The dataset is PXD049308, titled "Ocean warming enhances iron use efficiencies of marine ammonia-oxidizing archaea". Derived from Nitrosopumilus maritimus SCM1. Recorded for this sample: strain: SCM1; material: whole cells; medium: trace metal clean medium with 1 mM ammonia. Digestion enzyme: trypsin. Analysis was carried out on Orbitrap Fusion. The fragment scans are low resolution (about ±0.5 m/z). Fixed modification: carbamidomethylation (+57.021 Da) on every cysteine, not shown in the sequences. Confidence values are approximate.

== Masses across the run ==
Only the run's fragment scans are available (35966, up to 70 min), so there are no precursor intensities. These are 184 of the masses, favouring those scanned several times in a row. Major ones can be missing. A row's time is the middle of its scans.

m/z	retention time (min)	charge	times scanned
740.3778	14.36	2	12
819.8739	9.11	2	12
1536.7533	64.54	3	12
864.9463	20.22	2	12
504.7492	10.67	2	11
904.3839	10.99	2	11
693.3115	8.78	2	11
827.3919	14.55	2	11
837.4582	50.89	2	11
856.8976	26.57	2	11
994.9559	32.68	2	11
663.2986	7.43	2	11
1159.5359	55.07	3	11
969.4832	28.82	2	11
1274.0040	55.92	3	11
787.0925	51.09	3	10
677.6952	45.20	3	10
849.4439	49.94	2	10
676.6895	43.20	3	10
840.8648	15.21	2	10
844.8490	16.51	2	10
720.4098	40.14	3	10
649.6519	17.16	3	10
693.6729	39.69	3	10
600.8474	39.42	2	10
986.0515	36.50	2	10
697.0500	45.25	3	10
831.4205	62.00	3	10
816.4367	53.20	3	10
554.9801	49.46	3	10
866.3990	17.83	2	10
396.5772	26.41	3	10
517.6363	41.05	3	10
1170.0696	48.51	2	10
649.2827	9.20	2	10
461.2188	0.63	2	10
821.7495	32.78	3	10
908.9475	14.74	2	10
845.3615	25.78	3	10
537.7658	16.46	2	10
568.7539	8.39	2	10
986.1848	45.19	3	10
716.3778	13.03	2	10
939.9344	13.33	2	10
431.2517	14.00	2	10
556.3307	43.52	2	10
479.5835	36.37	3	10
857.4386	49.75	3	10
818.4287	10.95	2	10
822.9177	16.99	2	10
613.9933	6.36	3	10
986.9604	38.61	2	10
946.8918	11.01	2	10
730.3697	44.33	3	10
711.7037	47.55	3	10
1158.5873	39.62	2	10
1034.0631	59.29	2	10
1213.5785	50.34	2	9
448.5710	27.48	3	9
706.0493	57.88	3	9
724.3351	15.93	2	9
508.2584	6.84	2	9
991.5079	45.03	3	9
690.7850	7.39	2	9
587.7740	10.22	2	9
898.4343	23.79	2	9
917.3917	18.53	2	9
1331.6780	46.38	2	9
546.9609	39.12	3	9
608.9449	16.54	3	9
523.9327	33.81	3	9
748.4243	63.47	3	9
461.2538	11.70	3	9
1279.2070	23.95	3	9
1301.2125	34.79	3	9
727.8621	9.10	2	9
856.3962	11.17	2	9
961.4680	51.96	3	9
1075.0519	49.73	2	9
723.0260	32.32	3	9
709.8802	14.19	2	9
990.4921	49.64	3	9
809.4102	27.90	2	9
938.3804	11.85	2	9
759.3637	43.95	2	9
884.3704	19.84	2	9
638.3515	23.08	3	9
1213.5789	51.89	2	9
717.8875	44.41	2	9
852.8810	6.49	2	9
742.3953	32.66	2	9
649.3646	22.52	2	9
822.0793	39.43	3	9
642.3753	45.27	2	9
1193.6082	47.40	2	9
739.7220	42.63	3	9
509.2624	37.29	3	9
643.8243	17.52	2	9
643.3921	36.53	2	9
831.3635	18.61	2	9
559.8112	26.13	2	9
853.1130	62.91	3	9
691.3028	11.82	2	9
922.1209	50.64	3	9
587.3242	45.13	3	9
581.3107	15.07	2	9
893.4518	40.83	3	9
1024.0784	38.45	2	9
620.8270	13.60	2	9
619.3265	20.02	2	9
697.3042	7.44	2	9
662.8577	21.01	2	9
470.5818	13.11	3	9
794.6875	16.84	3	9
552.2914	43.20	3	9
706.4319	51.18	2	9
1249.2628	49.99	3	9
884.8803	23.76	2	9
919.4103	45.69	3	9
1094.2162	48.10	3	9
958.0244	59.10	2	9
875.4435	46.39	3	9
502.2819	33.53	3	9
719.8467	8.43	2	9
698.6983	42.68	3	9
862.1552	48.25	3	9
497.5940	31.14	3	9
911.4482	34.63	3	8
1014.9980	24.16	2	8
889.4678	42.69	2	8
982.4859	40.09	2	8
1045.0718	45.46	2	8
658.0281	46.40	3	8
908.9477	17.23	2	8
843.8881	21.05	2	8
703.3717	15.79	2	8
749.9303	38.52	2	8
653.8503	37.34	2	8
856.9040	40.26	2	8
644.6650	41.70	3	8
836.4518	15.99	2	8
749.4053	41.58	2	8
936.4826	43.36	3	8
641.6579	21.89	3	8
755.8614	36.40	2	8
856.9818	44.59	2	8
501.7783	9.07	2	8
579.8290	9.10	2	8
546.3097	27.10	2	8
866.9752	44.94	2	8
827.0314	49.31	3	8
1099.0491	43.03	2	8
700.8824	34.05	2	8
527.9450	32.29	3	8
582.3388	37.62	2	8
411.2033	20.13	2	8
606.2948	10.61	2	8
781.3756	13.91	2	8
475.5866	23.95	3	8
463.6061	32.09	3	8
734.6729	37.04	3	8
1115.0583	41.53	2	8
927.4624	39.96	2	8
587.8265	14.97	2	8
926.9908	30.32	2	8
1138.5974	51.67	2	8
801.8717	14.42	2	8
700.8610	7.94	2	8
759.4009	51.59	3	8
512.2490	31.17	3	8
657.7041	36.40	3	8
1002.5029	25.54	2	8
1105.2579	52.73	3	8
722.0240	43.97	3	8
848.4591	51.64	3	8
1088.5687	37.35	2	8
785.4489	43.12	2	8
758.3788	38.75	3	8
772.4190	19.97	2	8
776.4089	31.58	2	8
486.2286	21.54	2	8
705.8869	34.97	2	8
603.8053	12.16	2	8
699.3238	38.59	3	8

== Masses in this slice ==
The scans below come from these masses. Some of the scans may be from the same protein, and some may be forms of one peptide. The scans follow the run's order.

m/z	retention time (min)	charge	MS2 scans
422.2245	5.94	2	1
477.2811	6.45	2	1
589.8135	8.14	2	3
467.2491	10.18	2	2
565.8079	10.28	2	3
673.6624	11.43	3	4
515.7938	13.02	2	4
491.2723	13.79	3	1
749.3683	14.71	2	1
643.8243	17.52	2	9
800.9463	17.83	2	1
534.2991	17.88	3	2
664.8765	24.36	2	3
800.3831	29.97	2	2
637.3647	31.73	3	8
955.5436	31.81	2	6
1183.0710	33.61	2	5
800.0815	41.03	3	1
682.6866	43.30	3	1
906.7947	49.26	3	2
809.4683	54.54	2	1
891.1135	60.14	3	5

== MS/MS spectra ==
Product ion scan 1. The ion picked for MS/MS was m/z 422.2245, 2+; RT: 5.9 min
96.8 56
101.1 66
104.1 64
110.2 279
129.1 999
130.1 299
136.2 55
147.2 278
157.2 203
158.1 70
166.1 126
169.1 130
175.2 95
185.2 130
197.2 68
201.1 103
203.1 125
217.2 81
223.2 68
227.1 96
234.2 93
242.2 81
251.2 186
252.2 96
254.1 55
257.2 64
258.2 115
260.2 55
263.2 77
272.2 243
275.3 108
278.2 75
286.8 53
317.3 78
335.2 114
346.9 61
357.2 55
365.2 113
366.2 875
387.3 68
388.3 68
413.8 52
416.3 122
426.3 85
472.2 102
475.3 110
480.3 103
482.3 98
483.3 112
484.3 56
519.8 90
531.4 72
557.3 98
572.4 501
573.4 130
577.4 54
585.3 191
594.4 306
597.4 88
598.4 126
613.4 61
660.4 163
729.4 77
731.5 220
Assignments: 147.2 -> y1 +K | 613.4 -> y5 | 129.1 -> y1-H2O | 203.1 -> a2 | 110.2 -> imm H
Candidate peptides:
* MVELSHK [90%]
Source protein: Ferritin Dps family protein (Nmar_0573, A9A256)

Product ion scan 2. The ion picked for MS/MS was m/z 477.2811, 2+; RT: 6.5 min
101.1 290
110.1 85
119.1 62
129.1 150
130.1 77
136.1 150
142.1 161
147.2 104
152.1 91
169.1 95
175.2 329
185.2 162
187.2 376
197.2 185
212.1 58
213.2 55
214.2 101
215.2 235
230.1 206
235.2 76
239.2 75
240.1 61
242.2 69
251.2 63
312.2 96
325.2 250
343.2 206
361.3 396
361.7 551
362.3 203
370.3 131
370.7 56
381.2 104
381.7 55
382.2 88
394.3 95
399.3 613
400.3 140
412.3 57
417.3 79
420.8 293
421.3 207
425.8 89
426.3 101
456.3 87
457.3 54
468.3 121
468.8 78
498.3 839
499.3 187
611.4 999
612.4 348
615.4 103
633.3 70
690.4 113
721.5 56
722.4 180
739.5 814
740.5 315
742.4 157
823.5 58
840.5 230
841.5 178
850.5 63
Assignments: 175.2 -> y1 +R | 312.2 -> y2 +H | 399.3 -> y3 +S | 498.3 -> y4 +V | 611.4 -> y5 +L | 739.5 -> y6 +Q | 370.3 -> y6²⁺ | 840.5 -> y7 +T | 420.8 -> y7²⁺ | 215.2 -> b2 +LT | 343.2 -> b3 +Q | 456.3 -> b4 +L | 381.2 -> y3-H2O | 721.5 -> y6-H2O | 722.4 -> y6-NH3 | 823.5 -> y7-NH3 | 197.2 -> b2-H2O | 325.2 -> b3-H2O | 187.2 -> a2 | 468.3 -> precursor-H2O²⁺ | 110.1 -> imm H | 400.3 -> y3 M+1 | 499.3 -> y4 M+1 | 612.4 -> y5 M+1 | 740.5 -> y6 M+1
Candidate peptides:
* LTQLVSHR [99%]
Source protein: Chromosome segregation ATPase-like protein (Nmar_0754, A9A4G1)

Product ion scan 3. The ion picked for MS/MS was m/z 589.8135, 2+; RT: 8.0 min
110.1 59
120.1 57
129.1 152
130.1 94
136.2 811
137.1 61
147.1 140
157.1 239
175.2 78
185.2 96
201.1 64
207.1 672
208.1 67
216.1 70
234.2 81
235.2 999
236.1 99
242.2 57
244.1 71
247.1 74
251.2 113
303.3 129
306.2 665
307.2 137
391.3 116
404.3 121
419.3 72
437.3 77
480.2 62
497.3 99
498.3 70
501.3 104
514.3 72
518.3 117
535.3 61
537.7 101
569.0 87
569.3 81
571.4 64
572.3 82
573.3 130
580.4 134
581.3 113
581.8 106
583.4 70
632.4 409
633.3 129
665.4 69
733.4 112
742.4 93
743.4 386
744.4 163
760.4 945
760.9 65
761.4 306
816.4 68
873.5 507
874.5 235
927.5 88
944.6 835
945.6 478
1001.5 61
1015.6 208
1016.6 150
Assignments: 147.1 -> y1 +K | 303.3 -> y3 +GV | 404.3 -> y4 +T | 518.3 -> y5 +N | 632.4 -> y6 +N | 760.4 -> y7 +Q | 873.5 -> y8 +I | 437.3 -> y8²⁺ | 944.6 -> y9 +A | 1015.6 -> y10 +A | 235.2 -> b2 +YA | 306.2 -> b3 +A | 419.3 -> b4 +I | 129.1 -> y1-H2O | 501.3 -> y5-NH3 | 742.4 -> y7-H2O | 743.4 -> y7-NH3 | 927.5 -> y9-NH3 | 207.1 -> a2 | 391.3 -> a4 | 633.3 -> y6 M+1 | 744.4 -> y7-NH3 M+1 | 874.5 -> y8 M+1 | 945.6 -> y9 M+1 | 1016.6 -> y10 M+1
Candidate peptides:
* YAAIQNNTGVK [99%]
Source protein: Uncharacterized protein (Nmar_0429, A9A5C6)

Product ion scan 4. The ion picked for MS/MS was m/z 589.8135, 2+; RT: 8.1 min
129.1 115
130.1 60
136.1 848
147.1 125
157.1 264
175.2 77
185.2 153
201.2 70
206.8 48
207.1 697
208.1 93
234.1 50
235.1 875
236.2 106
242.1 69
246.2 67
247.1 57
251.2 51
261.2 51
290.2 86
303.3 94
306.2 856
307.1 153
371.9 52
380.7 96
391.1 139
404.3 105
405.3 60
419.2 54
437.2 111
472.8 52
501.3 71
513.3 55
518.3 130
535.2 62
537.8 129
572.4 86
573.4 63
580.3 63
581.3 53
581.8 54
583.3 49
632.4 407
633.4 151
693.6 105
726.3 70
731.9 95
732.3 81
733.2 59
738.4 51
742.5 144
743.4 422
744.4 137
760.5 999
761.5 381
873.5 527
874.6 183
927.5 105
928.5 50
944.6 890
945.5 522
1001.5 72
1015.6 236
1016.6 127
The same precursor as scan 3 and at about the same time. Recurring here: scan 3's y4, y5, y6, y7, y8, y8²⁺, y9 and y10.
Assignments: 147.1 -> y1 +K | 246.2 -> y2 +V | 303.3 -> y3 +G | 404.3 -> y4 +T | 518.3 -> y5 +N | 632.4 -> y6 +N | 760.5 -> y7 +Q | 380.7 -> y7²⁺ | 873.5 -> y8 +I | 437.2 -> y8²⁺ | 944.6 -> y9 +A | 472.8 -> y9²⁺ | 1015.6 -> y10 +A | 235.1 -> b2 +YA | 306.2 -> b3 +A | 419.2 -> b4 +I | 129.1 -> y1-H2O | 501.3 -> y5-NH3 | 742.5 -> y7-H2O | 743.4 -> y7-NH3 | 927.5 -> y9-NH3 | 207.1 -> a2 | 633.4 -> y6 M+1 | 744.4 -> y7-NH3 M+1 | 761.5 -> y7 M+1 | 874.6 -> y8 M+1 | 928.5 -> y9-NH3 M+1 | 945.5 -> y9 M+1 | 1016.6 -> y10 M+1
Candidate peptides:
* YAAIQNNTGVK [99%]
Source protein: Uncharacterized protein (Nmar_0429, A9A5C6)

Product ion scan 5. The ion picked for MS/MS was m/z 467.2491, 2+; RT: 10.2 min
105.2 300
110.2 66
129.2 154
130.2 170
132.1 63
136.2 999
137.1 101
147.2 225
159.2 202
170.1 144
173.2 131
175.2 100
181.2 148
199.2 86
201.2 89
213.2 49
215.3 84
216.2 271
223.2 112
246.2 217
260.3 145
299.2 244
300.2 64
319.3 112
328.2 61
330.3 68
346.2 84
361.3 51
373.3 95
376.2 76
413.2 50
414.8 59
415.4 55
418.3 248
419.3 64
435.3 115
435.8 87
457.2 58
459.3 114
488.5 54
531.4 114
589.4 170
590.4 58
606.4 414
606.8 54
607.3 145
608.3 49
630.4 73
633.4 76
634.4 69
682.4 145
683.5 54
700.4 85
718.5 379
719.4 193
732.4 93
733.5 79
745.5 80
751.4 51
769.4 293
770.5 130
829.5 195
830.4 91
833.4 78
Assignments: 147.2 -> y1 +K | 260.3 -> y2 +I | 373.3 -> y3 +L | 488.5 -> y4 +D | 589.4 -> y5 +T | 718.5 -> y6 +E | 216.2 -> b2 +SQ | 129.2 -> y1-H2O | 130.2 -> y1-NH3 | 700.4 -> y6-H2O | 829.5 -> y7-NH3 | 199.2 -> b2-NH3 | 328.2 -> b3-NH3 | 769.4 -> b7-H2O | 590.4 -> y5 M+1 | 719.4 -> y6 M+1 | 830.4 -> y7-NH3 M+1
Candidate peptides:
* SQETDLIK [99%]
Source protein: Chromosome segregation ATPase-like protein (Nmar_0754, A9A4G1)

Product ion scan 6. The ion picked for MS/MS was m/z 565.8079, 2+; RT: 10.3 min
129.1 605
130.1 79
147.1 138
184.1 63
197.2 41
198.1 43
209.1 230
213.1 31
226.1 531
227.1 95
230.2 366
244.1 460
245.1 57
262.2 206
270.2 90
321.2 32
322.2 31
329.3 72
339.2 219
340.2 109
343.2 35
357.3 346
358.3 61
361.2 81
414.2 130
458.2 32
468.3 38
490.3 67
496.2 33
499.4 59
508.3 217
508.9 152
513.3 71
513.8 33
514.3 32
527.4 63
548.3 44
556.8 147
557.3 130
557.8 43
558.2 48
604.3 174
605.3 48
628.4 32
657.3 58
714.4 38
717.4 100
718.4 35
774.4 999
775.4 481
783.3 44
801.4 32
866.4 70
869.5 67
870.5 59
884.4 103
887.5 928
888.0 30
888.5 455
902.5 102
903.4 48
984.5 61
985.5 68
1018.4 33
Assignments: 147.1 -> y1 +K | 262.2 -> y2 +D | 361.2 -> y3 +V | 490.3 -> y4 +E | 604.3 -> y5 +N | 717.4 -> y6 +I | 774.4 -> y7 +G | 887.5 -> y8 +L | 508.3 -> y9²⁺ +K | 244.1 -> b2 +DK | 357.3 -> b3 +L | 414.2 -> b4 +G | 527.4 -> b5 +I | 984.5 -> b9 | 129.1 -> y1-H2O | 343.2 -> y3-H2O | 226.1 -> b2-H2O | 339.2 -> b3-H2O | 329.3 -> a3 | 556.8 -> precursor-H2O²⁺ | 358.3 -> b3 M+1 | 605.3 -> y5 M+1 | 718.4 -> y6 M+1 | 775.4 -> y7 M+1
Candidate peptides:
* DKLGINEVDK [99%]
Source protein: Ferritin Dps family protein (Nmar_0573, A9A256)

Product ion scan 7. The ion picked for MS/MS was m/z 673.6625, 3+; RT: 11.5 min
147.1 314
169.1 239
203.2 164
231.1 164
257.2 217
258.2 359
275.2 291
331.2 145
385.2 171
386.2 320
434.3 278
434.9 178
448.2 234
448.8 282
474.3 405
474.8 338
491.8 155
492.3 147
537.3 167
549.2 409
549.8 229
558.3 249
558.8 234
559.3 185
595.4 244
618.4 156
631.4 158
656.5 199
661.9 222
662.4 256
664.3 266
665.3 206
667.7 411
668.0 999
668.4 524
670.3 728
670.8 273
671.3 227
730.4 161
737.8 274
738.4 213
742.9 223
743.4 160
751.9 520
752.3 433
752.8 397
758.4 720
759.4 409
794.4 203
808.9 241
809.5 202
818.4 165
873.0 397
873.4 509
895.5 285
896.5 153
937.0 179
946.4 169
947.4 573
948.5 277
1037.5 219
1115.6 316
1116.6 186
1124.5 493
Assignments: 147.1 -> y1 +K | 275.2 -> y2 +Q | 794.4 -> y6 | 1037.5 -> y8 +DQ | 1124.5 -> y9 +S | 631.4 -> y10²⁺ +H | 385.2 -> b3 +NNR | 595.4 -> b5 +PL | 758.4 -> b6 +Y | 895.5 -> b7 +H | 448.2 -> b7²⁺ | 491.8 -> b8²⁺ +S | 549.2 -> b9²⁺ +D | 670.3 -> b11²⁺ +QN | 751.9 -> b12²⁺ +Y | 873.0 -> b14²⁺ +LE | 937.0 -> b15²⁺ +Q | 257.2 -> y2-H2O | 258.2 -> y2-NH3 | 662.4 -> y5-H2O | 742.9 -> b12-H2O²⁺ | 730.4 -> a6 | 668.0 -> precursor-H2O³⁺ | 759.4 -> b6 M+1 | 896.5 -> b7 M+1
Candidate peptides:
* NNRPLYHSDQNYLEQK [99%]
Source protein: Chromosome segregation ATPase-like protein (Nmar_0754, A9A4G1)

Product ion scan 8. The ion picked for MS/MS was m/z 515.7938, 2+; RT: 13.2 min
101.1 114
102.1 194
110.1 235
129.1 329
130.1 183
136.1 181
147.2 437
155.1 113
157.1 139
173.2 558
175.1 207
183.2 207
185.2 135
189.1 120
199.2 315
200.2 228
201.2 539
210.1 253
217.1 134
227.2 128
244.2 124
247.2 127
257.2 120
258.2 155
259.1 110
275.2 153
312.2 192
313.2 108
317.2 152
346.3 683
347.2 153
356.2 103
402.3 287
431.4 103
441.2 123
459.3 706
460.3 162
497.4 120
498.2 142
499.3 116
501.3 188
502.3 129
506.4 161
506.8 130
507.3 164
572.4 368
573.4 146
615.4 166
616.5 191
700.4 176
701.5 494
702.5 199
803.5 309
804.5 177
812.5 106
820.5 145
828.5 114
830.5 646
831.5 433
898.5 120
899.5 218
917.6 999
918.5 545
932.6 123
Assignments: 147.2 -> y1 +K | 275.2 -> y2 +Q | 346.3 -> y3 +A | 459.3 -> y4 +I | 572.4 -> y5 +I | 701.5 -> y6 +E | 830.5 -> y7 +E | 917.6 -> y8 +S | 201.2 -> b2 +LS | 129.1 -> y1-H2O | 257.2 -> y2-H2O | 258.2 -> y2-NH3 | 812.5 -> y7-H2O | 899.5 -> y8-H2O | 183.2 -> b2-H2O | 312.2 -> b3-H2O | 441.2 -> b4-H2O | 173.2 -> a2 | 506.8 -> precursor-H2O²⁺ | 460.3 -> y4 M+1 | 573.4 -> y5 M+1 | 702.5 -> y6 M+1 | 831.5 -> y7 M+1 | 918.5 -> y8 M+1
Candidate peptides:
* LSEEIIAQK [99%]
Source protein: Chromosome segregation ATPase-like protein (Nmar_0754, A9A4G1)

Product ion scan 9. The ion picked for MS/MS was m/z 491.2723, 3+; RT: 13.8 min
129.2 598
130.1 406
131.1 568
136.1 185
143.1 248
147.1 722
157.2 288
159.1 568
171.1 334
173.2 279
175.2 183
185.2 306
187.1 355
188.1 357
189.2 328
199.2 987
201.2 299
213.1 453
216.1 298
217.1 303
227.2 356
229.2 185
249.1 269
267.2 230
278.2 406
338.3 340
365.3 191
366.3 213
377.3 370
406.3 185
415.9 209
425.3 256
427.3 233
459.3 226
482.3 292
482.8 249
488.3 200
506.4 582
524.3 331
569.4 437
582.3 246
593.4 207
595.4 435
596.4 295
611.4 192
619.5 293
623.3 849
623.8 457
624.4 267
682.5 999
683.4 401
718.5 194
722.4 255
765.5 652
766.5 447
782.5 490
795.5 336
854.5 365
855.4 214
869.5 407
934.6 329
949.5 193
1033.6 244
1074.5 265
Assignments: 147.1 -> y1 +K | 718.5 -> y6 | 934.6 -> y8 +DT | 1033.6 -> y9 +V | 623.3 -> y11²⁺ +PD | 415.9 -> y11³⁺ | 227.2 -> b2 +IL | 869.5 -> b8 | 129.2 -> y1-H2O | 199.2 -> a2
Candidate peptides:
* ILPDVDTDQSIKK [99%]
Source protein: 5 10-methylenetetrahydrofolate reductase-like protein (Nmar_1266, A9A1I3)

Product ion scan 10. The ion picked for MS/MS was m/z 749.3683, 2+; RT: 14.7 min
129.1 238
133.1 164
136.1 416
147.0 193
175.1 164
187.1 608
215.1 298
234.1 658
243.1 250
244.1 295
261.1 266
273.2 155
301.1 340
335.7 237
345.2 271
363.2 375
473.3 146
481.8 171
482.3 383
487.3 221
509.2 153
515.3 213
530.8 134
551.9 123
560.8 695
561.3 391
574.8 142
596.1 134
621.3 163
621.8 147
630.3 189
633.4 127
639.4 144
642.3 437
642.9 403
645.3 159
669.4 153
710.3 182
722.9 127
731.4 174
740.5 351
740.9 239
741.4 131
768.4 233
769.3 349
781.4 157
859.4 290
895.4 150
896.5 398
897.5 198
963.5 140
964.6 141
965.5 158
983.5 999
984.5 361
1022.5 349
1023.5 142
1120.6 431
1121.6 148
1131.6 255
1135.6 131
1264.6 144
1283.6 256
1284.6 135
Assignments: 147.0 -> y1 +K | 234.1 -> y2 +S | 363.2 -> y3 +E | 639.4 -> y5 +YL | 710.3 -> y6 +A | 781.4 -> y7 +A | 896.5 -> y8 +D | 983.5 -> y9 +S | 1120.6 -> y10 +H | 560.8 -> y10²⁺ | 1283.6 -> y11 +Y | 642.3 -> y11²⁺ | 215.1 -> b2 +TL | 515.3 -> b4 +YH | 859.4 -> b8 | 1022.5 -> b9 +Y | 1135.6 -> b10 +L | 1264.6 -> b11 +E | 129.1 -> y1-H2O | 345.2 -> y3-H2O | 621.3 -> y5-H2O | 187.1 -> a2 | 487.3 -> a4 | 740.5 -> precursor-H2O²⁺ | 136.1 -> imm Y | 897.5 -> y8 M+1 | 984.5 -> y9 M+1 | 1023.5 -> b9 M+1 | 1121.6 -> y10 M+1 | 1284.6 -> y11 M+1
Candidate peptides:
* TLYHSDAAYLESK [99%]
Source protein: Chromosome segregation ATPase-like protein (Nmar_0754, A9A4G1)

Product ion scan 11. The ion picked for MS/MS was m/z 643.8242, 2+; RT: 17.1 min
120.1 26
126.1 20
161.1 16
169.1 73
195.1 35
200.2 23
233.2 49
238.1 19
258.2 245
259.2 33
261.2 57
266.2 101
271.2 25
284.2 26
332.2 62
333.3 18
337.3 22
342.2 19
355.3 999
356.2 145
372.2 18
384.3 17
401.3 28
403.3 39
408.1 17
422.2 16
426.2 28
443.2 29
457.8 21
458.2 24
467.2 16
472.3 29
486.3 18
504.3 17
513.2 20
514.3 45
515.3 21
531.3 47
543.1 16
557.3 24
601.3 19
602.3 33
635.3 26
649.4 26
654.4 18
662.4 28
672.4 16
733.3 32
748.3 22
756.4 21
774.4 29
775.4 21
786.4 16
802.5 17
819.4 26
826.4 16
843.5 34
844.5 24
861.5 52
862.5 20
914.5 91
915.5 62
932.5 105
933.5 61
Assignments: 258.2 -> y3 +PAA | 355.3 -> y4 +P | 426.2 -> y5 +A | 261.2 -> b2 +FL | 332.2 -> b3 +A | 403.3 -> b4 +A | 531.3 -> b5 +Q | 602.3 -> b6 +A | 774.4 -> b8 +GD | 861.5 -> b9 +S | 932.5 -> b10 +A | 337.3 -> y4-H2O | 514.3 -> b5-NH3 | 843.5 -> b9-H2O | 914.5 -> b10-H2O | 233.2 -> a2 | 356.2 -> y4 M+1 | 862.5 -> b9 M+1 | 933.5 -> b10 M+1
Candidate peptides:
* FLAAQAGDSAPPAA [99%]
Source protein: Ferritin Dps family protein (Nmar_0573, A9A256)

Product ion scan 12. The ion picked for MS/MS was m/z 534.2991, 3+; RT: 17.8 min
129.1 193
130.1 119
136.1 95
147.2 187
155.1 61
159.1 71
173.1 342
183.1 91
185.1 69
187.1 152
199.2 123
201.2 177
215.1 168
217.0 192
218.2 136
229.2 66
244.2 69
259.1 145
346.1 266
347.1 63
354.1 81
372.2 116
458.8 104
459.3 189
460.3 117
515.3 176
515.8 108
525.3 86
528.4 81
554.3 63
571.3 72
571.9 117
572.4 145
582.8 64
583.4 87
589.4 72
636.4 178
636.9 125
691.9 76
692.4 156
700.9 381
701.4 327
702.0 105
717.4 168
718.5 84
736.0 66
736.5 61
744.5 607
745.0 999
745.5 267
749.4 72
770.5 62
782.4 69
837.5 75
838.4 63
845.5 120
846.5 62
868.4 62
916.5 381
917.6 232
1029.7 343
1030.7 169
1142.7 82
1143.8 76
Relative to scan 8, this peptide measures about 570.30 Da heavier. Recurring here: that scan's b2 and y1. Shifted by that mass: that scan's y2 to 845.5 (y7 here), y3 to 916.5 (y8 here), y4 to 1029.7 (y9 here), y5 to 1142.7 (y10 here).
Assignments: 147.2 -> y1 +K | 218.2 -> y2 +A | 460.3 -> y4 +EL | 589.4 -> y5 +E | 717.4 -> y6 +K | 845.5 -> y7 +Q | 916.5 -> y8 +A | 458.8 -> y8²⁺ | 1029.7 -> y9 +I | 515.3 -> y9²⁺ | 1142.7 -> y10 +I | 700.9 -> y12²⁺ +EE | 744.5 -> y13²⁺ +S | 201.2 -> b2 +LS | 459.3 -> b4 +EE | 129.1 -> y1-H2O | 691.9 -> y12-H2O²⁺ | 183.1 -> b2-H2O | 554.3 -> b5-H2O | 173.1 -> a2 | 528.4 -> precursor-H2O³⁺ | 718.5 -> y6 M+1 | 846.5 -> y7 M+1 | 917.6 -> y8 M+1 | 1030.7 -> y9 M+1
Candidate peptides:
* LSEEIIAQKEELAK [99%]
Source protein: Chromosome segregation ATPase-like protein (Nmar_0754, A9A4G1)

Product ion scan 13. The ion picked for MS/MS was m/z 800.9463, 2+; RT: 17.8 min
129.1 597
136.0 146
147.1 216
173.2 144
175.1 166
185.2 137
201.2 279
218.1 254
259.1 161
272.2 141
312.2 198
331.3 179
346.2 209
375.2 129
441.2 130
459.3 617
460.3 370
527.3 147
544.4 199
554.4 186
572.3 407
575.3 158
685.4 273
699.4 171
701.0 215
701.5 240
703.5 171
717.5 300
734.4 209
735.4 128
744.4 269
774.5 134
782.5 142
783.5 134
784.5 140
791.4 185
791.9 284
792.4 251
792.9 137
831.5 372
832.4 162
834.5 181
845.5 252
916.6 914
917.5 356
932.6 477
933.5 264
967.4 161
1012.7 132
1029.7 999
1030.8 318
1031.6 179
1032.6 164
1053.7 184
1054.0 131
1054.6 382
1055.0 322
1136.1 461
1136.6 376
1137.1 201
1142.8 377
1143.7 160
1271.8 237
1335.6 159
The same neutral mass as scan 12, at another charge and at about the same time. Recurring here: scan 12's y2, y6, y7, y8, y9, y10, y12²⁺ and y13²⁺.
Assignments: 147.1 -> y1 +K | 218.1 -> y2 +A | 331.3 -> y3 +L | 717.5 -> y6 +KEE | 845.5 -> y7 +Q | 916.6 -> y8 +A | 1029.7 -> y9 +I | 1142.8 -> y10 +I | 1271.8 -> y11 +E | 701.0 -> y12²⁺ +E | 744.4 -> y13²⁺ +S | 201.2 -> b2 +LS | 459.3 -> b4 +EE | 572.3 -> b5 +I | 685.4 -> b6 +I | 1012.7 -> b9 +AQK | 129.1 -> y1-H2O | 699.4 -> y6-H2O | 312.2 -> b3-H2O | 441.2 -> b4-H2O | 554.4 -> b5-H2O | 173.2 -> a2 | 544.4 -> a5 | 791.9 -> precursor-H2O²⁺ | 917.5 -> y8 M+1 | 1030.8 -> y9 M+1 | 1143.7 -> y10 M+1
Candidate peptides:
* LSEEIIAQKEELAK [99%]
Source protein: Chromosome segregation ATPase-like protein (Nmar_0754, A9A4G1)

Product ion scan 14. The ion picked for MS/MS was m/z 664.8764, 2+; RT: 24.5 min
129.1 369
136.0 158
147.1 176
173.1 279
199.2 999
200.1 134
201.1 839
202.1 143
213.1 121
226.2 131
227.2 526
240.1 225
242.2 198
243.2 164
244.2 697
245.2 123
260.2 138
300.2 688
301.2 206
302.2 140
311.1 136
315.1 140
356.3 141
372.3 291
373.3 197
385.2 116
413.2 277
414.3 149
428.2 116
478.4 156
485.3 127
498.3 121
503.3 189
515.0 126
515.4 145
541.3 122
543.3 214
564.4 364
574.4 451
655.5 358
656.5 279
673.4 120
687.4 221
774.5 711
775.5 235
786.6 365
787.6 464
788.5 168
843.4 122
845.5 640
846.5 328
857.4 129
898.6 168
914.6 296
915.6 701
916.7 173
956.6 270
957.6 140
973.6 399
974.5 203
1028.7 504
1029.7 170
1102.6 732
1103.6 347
Assignments: 147.1 -> y1 +K | 260.2 -> y2 +I | 503.3 -> y4 +NE | 574.4 -> y5 +A | 687.4 -> y6 +I | 774.5 -> y7 +S | 845.5 -> y8 +A | 973.6 -> y9 +Q | 1102.6 -> y10 +E | 227.2 -> b2 +LL | 356.3 -> b3 +E | 129.1 -> y1-H2O | 242.2 -> y2-H2O | 372.3 -> y3-NH3 | 485.3 -> y4-H2O | 956.6 -> y9-NH3 | 199.2 -> a2 | 775.5 -> y7 M+1 | 846.5 -> y8 M+1 | 957.6 -> y9-NH3 M+1 | 974.5 -> y9 M+1 | 1103.6 -> y10 M+1
Candidate peptides:
* LLEQASIANEIK [99%]
Source protein: Chromosome segregation ATPase-like protein (Nmar_0754, A9A4G1)

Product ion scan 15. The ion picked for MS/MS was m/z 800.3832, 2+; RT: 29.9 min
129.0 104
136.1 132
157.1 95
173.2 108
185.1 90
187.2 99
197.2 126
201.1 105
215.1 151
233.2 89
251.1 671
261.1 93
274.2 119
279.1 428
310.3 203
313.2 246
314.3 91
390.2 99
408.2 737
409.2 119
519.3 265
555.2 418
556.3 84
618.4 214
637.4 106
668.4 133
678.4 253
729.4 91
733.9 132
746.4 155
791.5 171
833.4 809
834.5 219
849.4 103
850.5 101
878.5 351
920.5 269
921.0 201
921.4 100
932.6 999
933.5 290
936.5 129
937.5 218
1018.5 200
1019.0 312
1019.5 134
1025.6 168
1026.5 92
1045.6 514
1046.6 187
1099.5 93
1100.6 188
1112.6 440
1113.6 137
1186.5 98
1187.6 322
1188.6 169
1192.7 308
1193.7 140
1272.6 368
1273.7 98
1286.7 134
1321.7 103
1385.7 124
Assignments: 519.3 -> y4 | 618.4 -> y5 +V | 746.4 -> y6 +Q | 833.4 -> y7 +S | 932.6 -> y8 +V | 1045.6 -> y9 +I | 1192.7 -> y10 +F | 1321.7 -> y11 +E | 279.1 -> b2 +DY | 408.2 -> b3 +E | 555.2 -> b4 +F | 668.4 -> b5 +I | 129.0 -> y1-H2O | 729.4 -> y6-NH3 | 261.1 -> b2-H2O | 390.2 -> b3-H2O | 251.1 -> a2 | 791.5 -> precursor-H2O²⁺ | 136.1 -> imm Y | 409.2 -> b3 M+1 | 556.3 -> b4 M+1 | 834.5 -> y7 M+1 | 933.5 -> y8 M+1 | 1046.6 -> y9 M+1 | 1193.7 -> y10 M+1
Candidate peptides:
* DYEFIVSQVNEEK [99%]
Source protein: Chromosome segregation ATPase-like protein (Nmar_0754, A9A4G1)

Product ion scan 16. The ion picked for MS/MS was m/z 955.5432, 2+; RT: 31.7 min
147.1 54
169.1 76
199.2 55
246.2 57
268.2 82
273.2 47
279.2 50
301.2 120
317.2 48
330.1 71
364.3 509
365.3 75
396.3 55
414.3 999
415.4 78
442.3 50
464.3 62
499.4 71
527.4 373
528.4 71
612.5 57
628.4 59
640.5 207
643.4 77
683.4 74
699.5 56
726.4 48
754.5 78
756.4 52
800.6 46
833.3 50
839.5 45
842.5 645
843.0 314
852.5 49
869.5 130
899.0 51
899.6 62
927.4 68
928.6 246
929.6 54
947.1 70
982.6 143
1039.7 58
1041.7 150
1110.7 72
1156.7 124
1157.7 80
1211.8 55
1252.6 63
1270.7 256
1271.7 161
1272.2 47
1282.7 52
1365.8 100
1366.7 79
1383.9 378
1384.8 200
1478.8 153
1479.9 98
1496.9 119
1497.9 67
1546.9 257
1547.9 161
Assignments: 147.1 -> y1 +K | 246.2 -> y2 +V | 317.2 -> y3 +A | 414.3 -> y4 +P | 628.4 -> y6 +TI | 699.5 -> y7 +A | 800.6 -> y8 +T | 928.6 -> y10 +GA | 1041.7 -> y11 +I | 1156.7 -> y12 +D | 1270.7 -> y13 +N | 1383.9 -> y14 +L | 1546.9 -> y15 +Y | 842.5 -> y16²⁺ +H | 899.0 -> y17²⁺ +I | 364.3 -> b3 +IIH | 640.5 -> b5 +YL | 754.5 -> b6 +N | 869.5 -> b7 +D | 982.6 -> b8 +I | 1039.7 -> b9 +G | 1110.7 -> b10 +A | 1211.8 -> b11 +T | 1282.7 -> b12 +A | 1496.9 -> b14 +TI | 396.3 -> y4-H2O | 852.5 -> b7-NH3 | 1365.8 -> b13-H2O | 1478.8 -> b14-H2O | 199.2 -> a2 | 499.4 -> a4 | 612.5 -> a5 | 726.4 -> a6 | 527.4 -> b4 or y5 | 365.3 -> b3 M+1 | 415.4 -> y4 M+1 | 929.6 -> y10 M+1 | 1157.7 -> y12 M+1 | 1271.7 -> y13 M+1 | 1384.8 -> y14 M+1 | 1497.9 -> b14 M+1 | 1547.9 -> y15 M+1
Candidate peptides:
* IIHYLNDIGATATIPAVK [99%]
Source protein: Ferritin Dps family protein (Nmar_0573, A9A256)

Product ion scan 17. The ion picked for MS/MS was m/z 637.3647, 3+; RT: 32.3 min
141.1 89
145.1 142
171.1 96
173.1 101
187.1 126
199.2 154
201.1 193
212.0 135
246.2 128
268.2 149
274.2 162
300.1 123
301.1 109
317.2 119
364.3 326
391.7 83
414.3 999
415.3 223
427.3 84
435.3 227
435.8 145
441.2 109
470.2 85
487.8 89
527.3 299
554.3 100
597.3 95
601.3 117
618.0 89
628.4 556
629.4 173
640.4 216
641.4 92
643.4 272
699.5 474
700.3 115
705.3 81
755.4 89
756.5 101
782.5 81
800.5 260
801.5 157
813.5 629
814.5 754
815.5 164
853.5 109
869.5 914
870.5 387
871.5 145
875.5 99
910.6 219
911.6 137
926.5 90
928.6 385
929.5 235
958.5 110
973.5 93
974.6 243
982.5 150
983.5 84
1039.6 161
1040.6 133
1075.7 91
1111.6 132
The same neutral mass as scan 16, at another charge. Recurring here: scan 16's b9, y2, y3, y4, y6, y7, y8 and y10.
Assignments: 246.2 -> y2 +VK | 317.2 -> y3 +A | 414.3 -> y4 +P | 628.4 -> y6 +TI | 699.5 -> y7 +A | 800.5 -> y8 +T | 928.6 -> y10 +GA | 364.3 -> b3 +IIH | 640.4 -> b5 +YL | 869.5 -> b7 +ND | 435.3 -> b7²⁺ | 982.5 -> b8 +I | 1039.6 -> b9 +G | 782.5 -> y8-H2O | 910.6 -> y10-H2O | 199.2 -> a2 | 527.3 -> y5 or b4 | 415.3 -> y4 M+1 | 629.4 -> y6 M+1 | 641.4 -> b5 M+1 | 700.3 -> y7 M+1 | 801.5 -> y8 M+1 | 870.5 -> b7 M+1 | 911.6 -> y10-H2O M+1 | 929.5 -> y10 M+1 | 983.5 -> b8 M+1 | 1040.6 -> b9 M+1
Candidate peptides:
* IIHYLNDIGATATIPAVK [99%]
Source protein: Ferritin Dps family protein (Nmar_0573, A9A256)

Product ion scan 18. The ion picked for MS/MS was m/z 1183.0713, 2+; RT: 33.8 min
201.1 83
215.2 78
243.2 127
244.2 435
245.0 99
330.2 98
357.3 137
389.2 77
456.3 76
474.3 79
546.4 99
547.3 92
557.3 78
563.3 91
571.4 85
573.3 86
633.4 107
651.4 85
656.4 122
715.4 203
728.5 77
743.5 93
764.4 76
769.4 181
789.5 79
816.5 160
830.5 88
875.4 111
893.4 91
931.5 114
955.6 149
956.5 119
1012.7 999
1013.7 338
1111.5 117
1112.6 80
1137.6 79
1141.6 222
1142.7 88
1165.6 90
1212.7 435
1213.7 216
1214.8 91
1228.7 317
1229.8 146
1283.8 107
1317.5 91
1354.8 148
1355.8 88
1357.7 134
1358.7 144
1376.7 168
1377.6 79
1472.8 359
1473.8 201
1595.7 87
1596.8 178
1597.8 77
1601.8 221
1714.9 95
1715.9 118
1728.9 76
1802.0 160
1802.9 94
Assignments: 244.2 -> y2 +PK | 357.3 -> y3 +L | 456.3 -> y4 +V | 571.4 -> y5 +D | 715.4 -> y7 +GS | 816.5 -> y8 +T | 1012.7 -> y10 +PV | 1141.6 -> y11 +E | 1228.7 -> y12 +S | 1357.7 -> y13 +E | 1472.8 -> y14 +D | 1601.8 -> y15 +E | 1714.9 -> y16 +L | 1802.0 -> y17 +S | 243.2 -> b2 +LE | 330.2 -> b3 +S | 651.4 -> b6 +SFS | 764.4 -> b7 +L | 893.4 -> b8 +E | 1137.6 -> b10 +DE | 546.4 -> b5-H2O | 633.4 -> b6-H2O | 875.4 -> b8-H2O | 215.2 -> a2 | 389.2 -> a4 | 1013.7 -> y10 M+1 | 1142.7 -> y11 M+1 | 1229.8 -> y12 M+1 | 1473.8 -> y14 M+1 | 1715.9 -> y16 M+1 | 1802.9 -> y17 M+1
Candidate peptides:
* LESSFSLEDESEPVTGSDVLPK [99%]
Source protein: Chromosome segregation ATPase-like protein (Nmar_0754, A9A4G1)

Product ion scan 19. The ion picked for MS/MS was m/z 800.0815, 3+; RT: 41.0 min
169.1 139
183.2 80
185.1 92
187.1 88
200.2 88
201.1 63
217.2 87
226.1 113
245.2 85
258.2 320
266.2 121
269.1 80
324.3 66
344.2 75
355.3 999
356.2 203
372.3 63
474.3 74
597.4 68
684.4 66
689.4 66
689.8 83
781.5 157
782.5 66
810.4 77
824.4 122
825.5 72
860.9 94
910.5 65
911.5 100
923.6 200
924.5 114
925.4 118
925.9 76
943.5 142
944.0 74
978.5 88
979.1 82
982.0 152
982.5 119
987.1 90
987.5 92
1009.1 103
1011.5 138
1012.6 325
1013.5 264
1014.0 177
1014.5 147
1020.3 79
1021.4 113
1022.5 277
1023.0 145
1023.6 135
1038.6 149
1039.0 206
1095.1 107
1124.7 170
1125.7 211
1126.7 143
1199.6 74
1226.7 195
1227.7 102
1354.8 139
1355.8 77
Assignments: 258.2 -> y3 +PAA | 355.3 -> y4 +P | 1021.4 -> y21²⁺ | 943.5 -> b18²⁺ | 987.1 -> b19²⁺ +S | 1022.5 -> b20²⁺ +A | 1012.6 -> y21-H2O²⁺ | 226.1 -> b2-H2O | 1354.8 -> b12-H2O | 356.2 -> y4 M+1 | 1355.8 -> b12-H2O M+1
Candidate peptides:
* DKLGINEVDKFLAAQAGDSAPPAA [60%]
Source protein: Ferritin Dps family protein (Nmar_0573, A9A256), if the peptide is right

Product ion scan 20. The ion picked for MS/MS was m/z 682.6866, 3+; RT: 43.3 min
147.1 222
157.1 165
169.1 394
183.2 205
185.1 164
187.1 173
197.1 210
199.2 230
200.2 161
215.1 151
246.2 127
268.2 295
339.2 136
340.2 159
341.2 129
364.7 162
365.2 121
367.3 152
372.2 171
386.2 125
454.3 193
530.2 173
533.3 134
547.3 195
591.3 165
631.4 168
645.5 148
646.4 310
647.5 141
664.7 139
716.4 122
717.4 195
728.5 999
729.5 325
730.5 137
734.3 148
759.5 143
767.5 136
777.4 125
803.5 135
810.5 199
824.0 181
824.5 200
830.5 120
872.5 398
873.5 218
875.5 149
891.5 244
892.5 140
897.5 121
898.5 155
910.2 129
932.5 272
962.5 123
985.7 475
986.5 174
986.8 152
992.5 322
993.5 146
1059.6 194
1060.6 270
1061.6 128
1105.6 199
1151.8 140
Assignments: 147.1 -> y1 +K | 533.3 -> y4 +EEQ | 646.4 -> y5 +I | 777.4 -> y6 +M | 891.5 -> y7 +N | 992.5 -> y8 +T | 1105.6 -> y9 +L | 910.2 -> y15²⁺ | 386.2 -> y3-H2O | 339.2 -> b3-H2O | 340.2 -> b3-NH3 | 810.5 -> b7-H2O | 647.5 -> y5 M+1 | 892.5 -> y7 M+1 | 993.5 -> y8 M+1
Candidate peptides:
* QVEIEQTLLTNMIEEQK [99%]
Source protein: Chromosome segregation ATPase-like protein (Nmar_0754, A9A4G1)

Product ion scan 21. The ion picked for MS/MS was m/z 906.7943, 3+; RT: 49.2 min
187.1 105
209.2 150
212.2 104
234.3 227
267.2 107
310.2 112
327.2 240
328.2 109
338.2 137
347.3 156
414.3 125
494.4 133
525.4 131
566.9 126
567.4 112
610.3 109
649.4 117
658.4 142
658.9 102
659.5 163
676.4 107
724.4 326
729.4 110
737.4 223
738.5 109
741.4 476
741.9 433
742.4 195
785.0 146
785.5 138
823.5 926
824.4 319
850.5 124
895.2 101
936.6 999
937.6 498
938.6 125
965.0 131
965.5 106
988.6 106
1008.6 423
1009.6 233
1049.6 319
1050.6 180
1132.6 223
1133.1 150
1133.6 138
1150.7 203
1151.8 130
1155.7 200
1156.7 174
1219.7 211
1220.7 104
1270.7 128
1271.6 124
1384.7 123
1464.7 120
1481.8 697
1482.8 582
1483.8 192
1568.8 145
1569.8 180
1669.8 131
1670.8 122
Assignments: 234.3 -> y2 +SK | 347.3 -> y3 +L | 494.4 -> y4 +F | 737.4 -> y6 +NE | 850.5 -> y7 +L | 1008.6 -> y9 +TG | 1155.7 -> y10 +F | 1270.7 -> y11 +D | 1384.7 -> y12 +N | 1481.8 -> y13 +P | 741.4 -> y13²⁺ | 1568.8 -> y14 +S | 785.0 -> y14²⁺ | 1669.8 -> y15 +T | 209.2 -> b2 +AH | 338.2 -> b3 +E | 724.4 -> b7 | 823.5 -> b8 +V | 936.6 -> b9 +L | 1049.6 -> b10 +L | 525.4 -> b10²⁺ | 1150.7 -> b11 +T | 1464.7 -> y13-NH3 | 1132.6 -> b11-H2O | 1219.7 -> b12-H2O | 658.9 -> b13-H2O²⁺ | 310.2 -> a3 | 738.5 -> y6 M+1 | 824.4 -> b8 M+1 | 937.6 -> b9 M+1 | 1009.6 -> y9 M+1 | 1050.6 -> b10 M+1 | 1151.8 -> b11 M+1 | 1156.7 -> y10 M+1 | 1220.7 -> b12-H2O M+1 | 1271.6 -> y11 M+1 | 1482.8 -> y13 M+1 | 1670.8 -> y15 M+1
Candidate peptides:
* AHEITGDVLLTSPNDFTGLNEFLSK [99%]
Source protein: 5 10-methylenetetrahydrofolate reductase-like protein (Nmar_1266, A9A1I3)

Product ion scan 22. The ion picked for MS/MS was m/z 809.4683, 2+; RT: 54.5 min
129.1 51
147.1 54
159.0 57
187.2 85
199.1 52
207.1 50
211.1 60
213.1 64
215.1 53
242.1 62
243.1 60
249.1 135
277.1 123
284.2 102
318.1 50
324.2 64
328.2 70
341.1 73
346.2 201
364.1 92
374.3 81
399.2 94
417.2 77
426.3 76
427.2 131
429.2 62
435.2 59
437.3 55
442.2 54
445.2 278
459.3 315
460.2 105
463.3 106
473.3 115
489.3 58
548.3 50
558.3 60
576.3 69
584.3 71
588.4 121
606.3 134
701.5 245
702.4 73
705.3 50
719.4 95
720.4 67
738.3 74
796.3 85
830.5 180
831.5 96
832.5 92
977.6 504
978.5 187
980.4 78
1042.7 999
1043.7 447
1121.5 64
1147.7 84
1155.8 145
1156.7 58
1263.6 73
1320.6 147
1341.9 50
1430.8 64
Assignments: 147.1 -> y1 +K | 459.3 -> y4 +PSQ | 606.3 -> y5 +F | 719.4 -> y6 +L | 832.5 -> y7 +I | 473.3 -> y8²⁺ +I | 1042.7 -> y9 +P | 1155.8 -> y10 +I | 1341.9 -> y12 +SV | 277.1 -> b2 +EF | 364.1 -> b3 +S | 463.3 -> b4 +V | 576.3 -> b5 +I | 129.1 -> y1-H2O | 442.2 -> y4-NH3 | 588.4 -> y5-H2O | 701.5 -> y6-H2O | 346.2 -> b3-H2O | 445.2 -> b4-H2O | 558.3 -> b5-H2O | 249.1 -> a2 | 435.2 -> a4 | 548.3 -> a5 | 460.2 -> y4 M+1 | 1043.7 -> y9 M+1 | 1156.7 -> y10 M+1
Candidate peptides:
* EFSVIPIILFPSQK [99%]
Source protein: 5 10-methylenetetrahydrofolate reductase-like protein (Nmar_1266, A9A1I3)

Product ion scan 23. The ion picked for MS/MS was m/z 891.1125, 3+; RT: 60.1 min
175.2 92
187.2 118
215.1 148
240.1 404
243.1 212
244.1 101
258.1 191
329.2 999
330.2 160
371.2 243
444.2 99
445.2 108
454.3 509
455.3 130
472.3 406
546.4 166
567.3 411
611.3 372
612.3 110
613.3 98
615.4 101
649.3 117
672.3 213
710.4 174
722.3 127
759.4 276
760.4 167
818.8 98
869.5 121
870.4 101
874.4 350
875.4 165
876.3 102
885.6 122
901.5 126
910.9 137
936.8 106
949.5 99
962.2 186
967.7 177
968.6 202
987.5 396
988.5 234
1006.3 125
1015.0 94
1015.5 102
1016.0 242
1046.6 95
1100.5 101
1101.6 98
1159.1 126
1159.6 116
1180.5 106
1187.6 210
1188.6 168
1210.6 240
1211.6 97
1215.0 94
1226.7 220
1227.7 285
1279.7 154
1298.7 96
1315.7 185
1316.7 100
Assignments: 175.2 -> y1 +R | 329.2 -> y3 +PG | 444.2 -> y4 +D | 615.4 -> y6 +NG | 672.3 -> y7 +G | 759.4 -> y8 +S | 874.4 -> y9 +D | 987.5 -> y10 +I | 1100.5 -> y11 +L | 1187.6 -> y12 +S | 1315.7 -> y13 +Q | 936.8 -> y18²⁺ | 258.1 -> b2 +(+42.01)-SQ | 371.2 -> b3 +L | 472.3 -> b4 +T | 901.5 -> b8 | 215.1 -> y2-NH3 | 240.1 -> b2-H2O | 454.3 -> b4-H2O | 567.3 -> b5-H2O | 455.3 -> b4-H2O M+1 | 760.4 -> y8 M+1 | 875.4 -> y9 M+1 | 988.5 -> y10 M+1 | 1188.6 -> y12 M+1 | 1316.7 -> y13 M+1
Candidate peptides:
* (+42.01)-SQLTLSQTIENVQSLIDSGNGDPGR [99%]
Source protein: Chromosome segregation ATPase-like protein (Nmar_0754, A9A4G1)

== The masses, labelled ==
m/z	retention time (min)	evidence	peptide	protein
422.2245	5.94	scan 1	MVELSHK	Ferritin Dps family protein (A9A256)
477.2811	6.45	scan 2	LTQLVSHR	Chromosome segregation ATPase-like protein (A9A4G1)
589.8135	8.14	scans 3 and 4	YAAIQNNTGVK	Uncharacterized protein (A9A5C6)
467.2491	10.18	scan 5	SQETDLIK	Chromosome segregation ATPase-like protein (A9A4G1)
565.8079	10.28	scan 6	DKLGINEVDK	Ferritin Dps family protein (A9A256)
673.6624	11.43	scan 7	NNRPLYHSDQNYLEQK	Chromosome segregation ATPase-like protein (A9A4G1)
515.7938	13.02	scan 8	LSEEIIAQK	Chromosome segregation ATPase-like protein (A9A4G1)
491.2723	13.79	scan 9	ILPDVDTDQSIKK	5 10-methylenetetrahydrofolate reductase-like protein (A9A1I3)
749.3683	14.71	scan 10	TLYHSDAAYLESK	Chromosome segregation ATPase-like protein (A9A4G1)
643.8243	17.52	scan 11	FLAAQAGDSAPPAA	Ferritin Dps family protein (A9A256)
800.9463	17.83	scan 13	LSEEIIAQKEELAK	Chromosome segregation ATPase-like protein (A9A4G1)
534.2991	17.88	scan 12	LSEEIIAQKEELAK	Chromosome segregation ATPase-like protein (A9A4G1)
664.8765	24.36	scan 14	LLEQASIANEIK	Chromosome segregation ATPase-like protein (A9A4G1)
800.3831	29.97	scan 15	DYEFIVSQVNEEK	Chromosome segregation ATPase-like protein (A9A4G1)
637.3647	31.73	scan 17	IIHYLNDIGATATIPAVK	Ferritin Dps family protein (A9A256)
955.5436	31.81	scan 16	IIHYLNDIGATATIPAVK	Ferritin Dps family protein (A9A256)
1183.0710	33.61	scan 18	LESSFSLEDESEPVTGSDVLPK	Chromosome segregation ATPase-like protein (A9A4G1)
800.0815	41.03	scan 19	DKLGINEVDKFLAAQAGDSAPPAA (uncertain)	Ferritin Dps family protein (A9A256), if the peptide is right
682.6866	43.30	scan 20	QVEIEQTLLTNMIEEQK	Chromosome segregation ATPase-like protein (A9A4G1)
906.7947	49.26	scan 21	AHEITGDVLLTSPNDFTGLNEFLSK	5 10-methylenetetrahydrofolate reductase-like protein (A9A1I3)
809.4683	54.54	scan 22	EFSVIPIILFPSQK	5 10-methylenetetrahydrofolate reductase-like protein (A9A1I3)
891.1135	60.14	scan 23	(+42.01)-SQLTLSQTIENVQSLIDSGNGDPGR	Chromosome segregation ATPase-like protein (A9A4G1)

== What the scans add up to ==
- Scans 1, 6, 11, 16 and 17: 4 peptides of Ferritin Dps family protein (Nmar_0573, A9A256). These scans cover residues 58-75, 105-111 and 148-171 of its 171 residues. Scan 19 may belong here too.
- Scans 2, 5, 7, 8, 10, 12, 13, 14, 15, 18, 20 and 23: 11 peptides of Chromosome segregation ATPase-like protein (Nmar_0754, A9A4G1). These scans cover residues 2-26, 36-73, 100-112, 203-210, 241-254, 297-313, 316-327, 339-351 and 366-373 of its 493 residues.
- Scans 9, 21 and 22: 3 peptides of 5 10-methylenetetrahydrofolate reductase-like protein (Nmar_1266, A9A1I3). These scans cover residues 12-24, 179-192 and 218-242 of its 245 residues.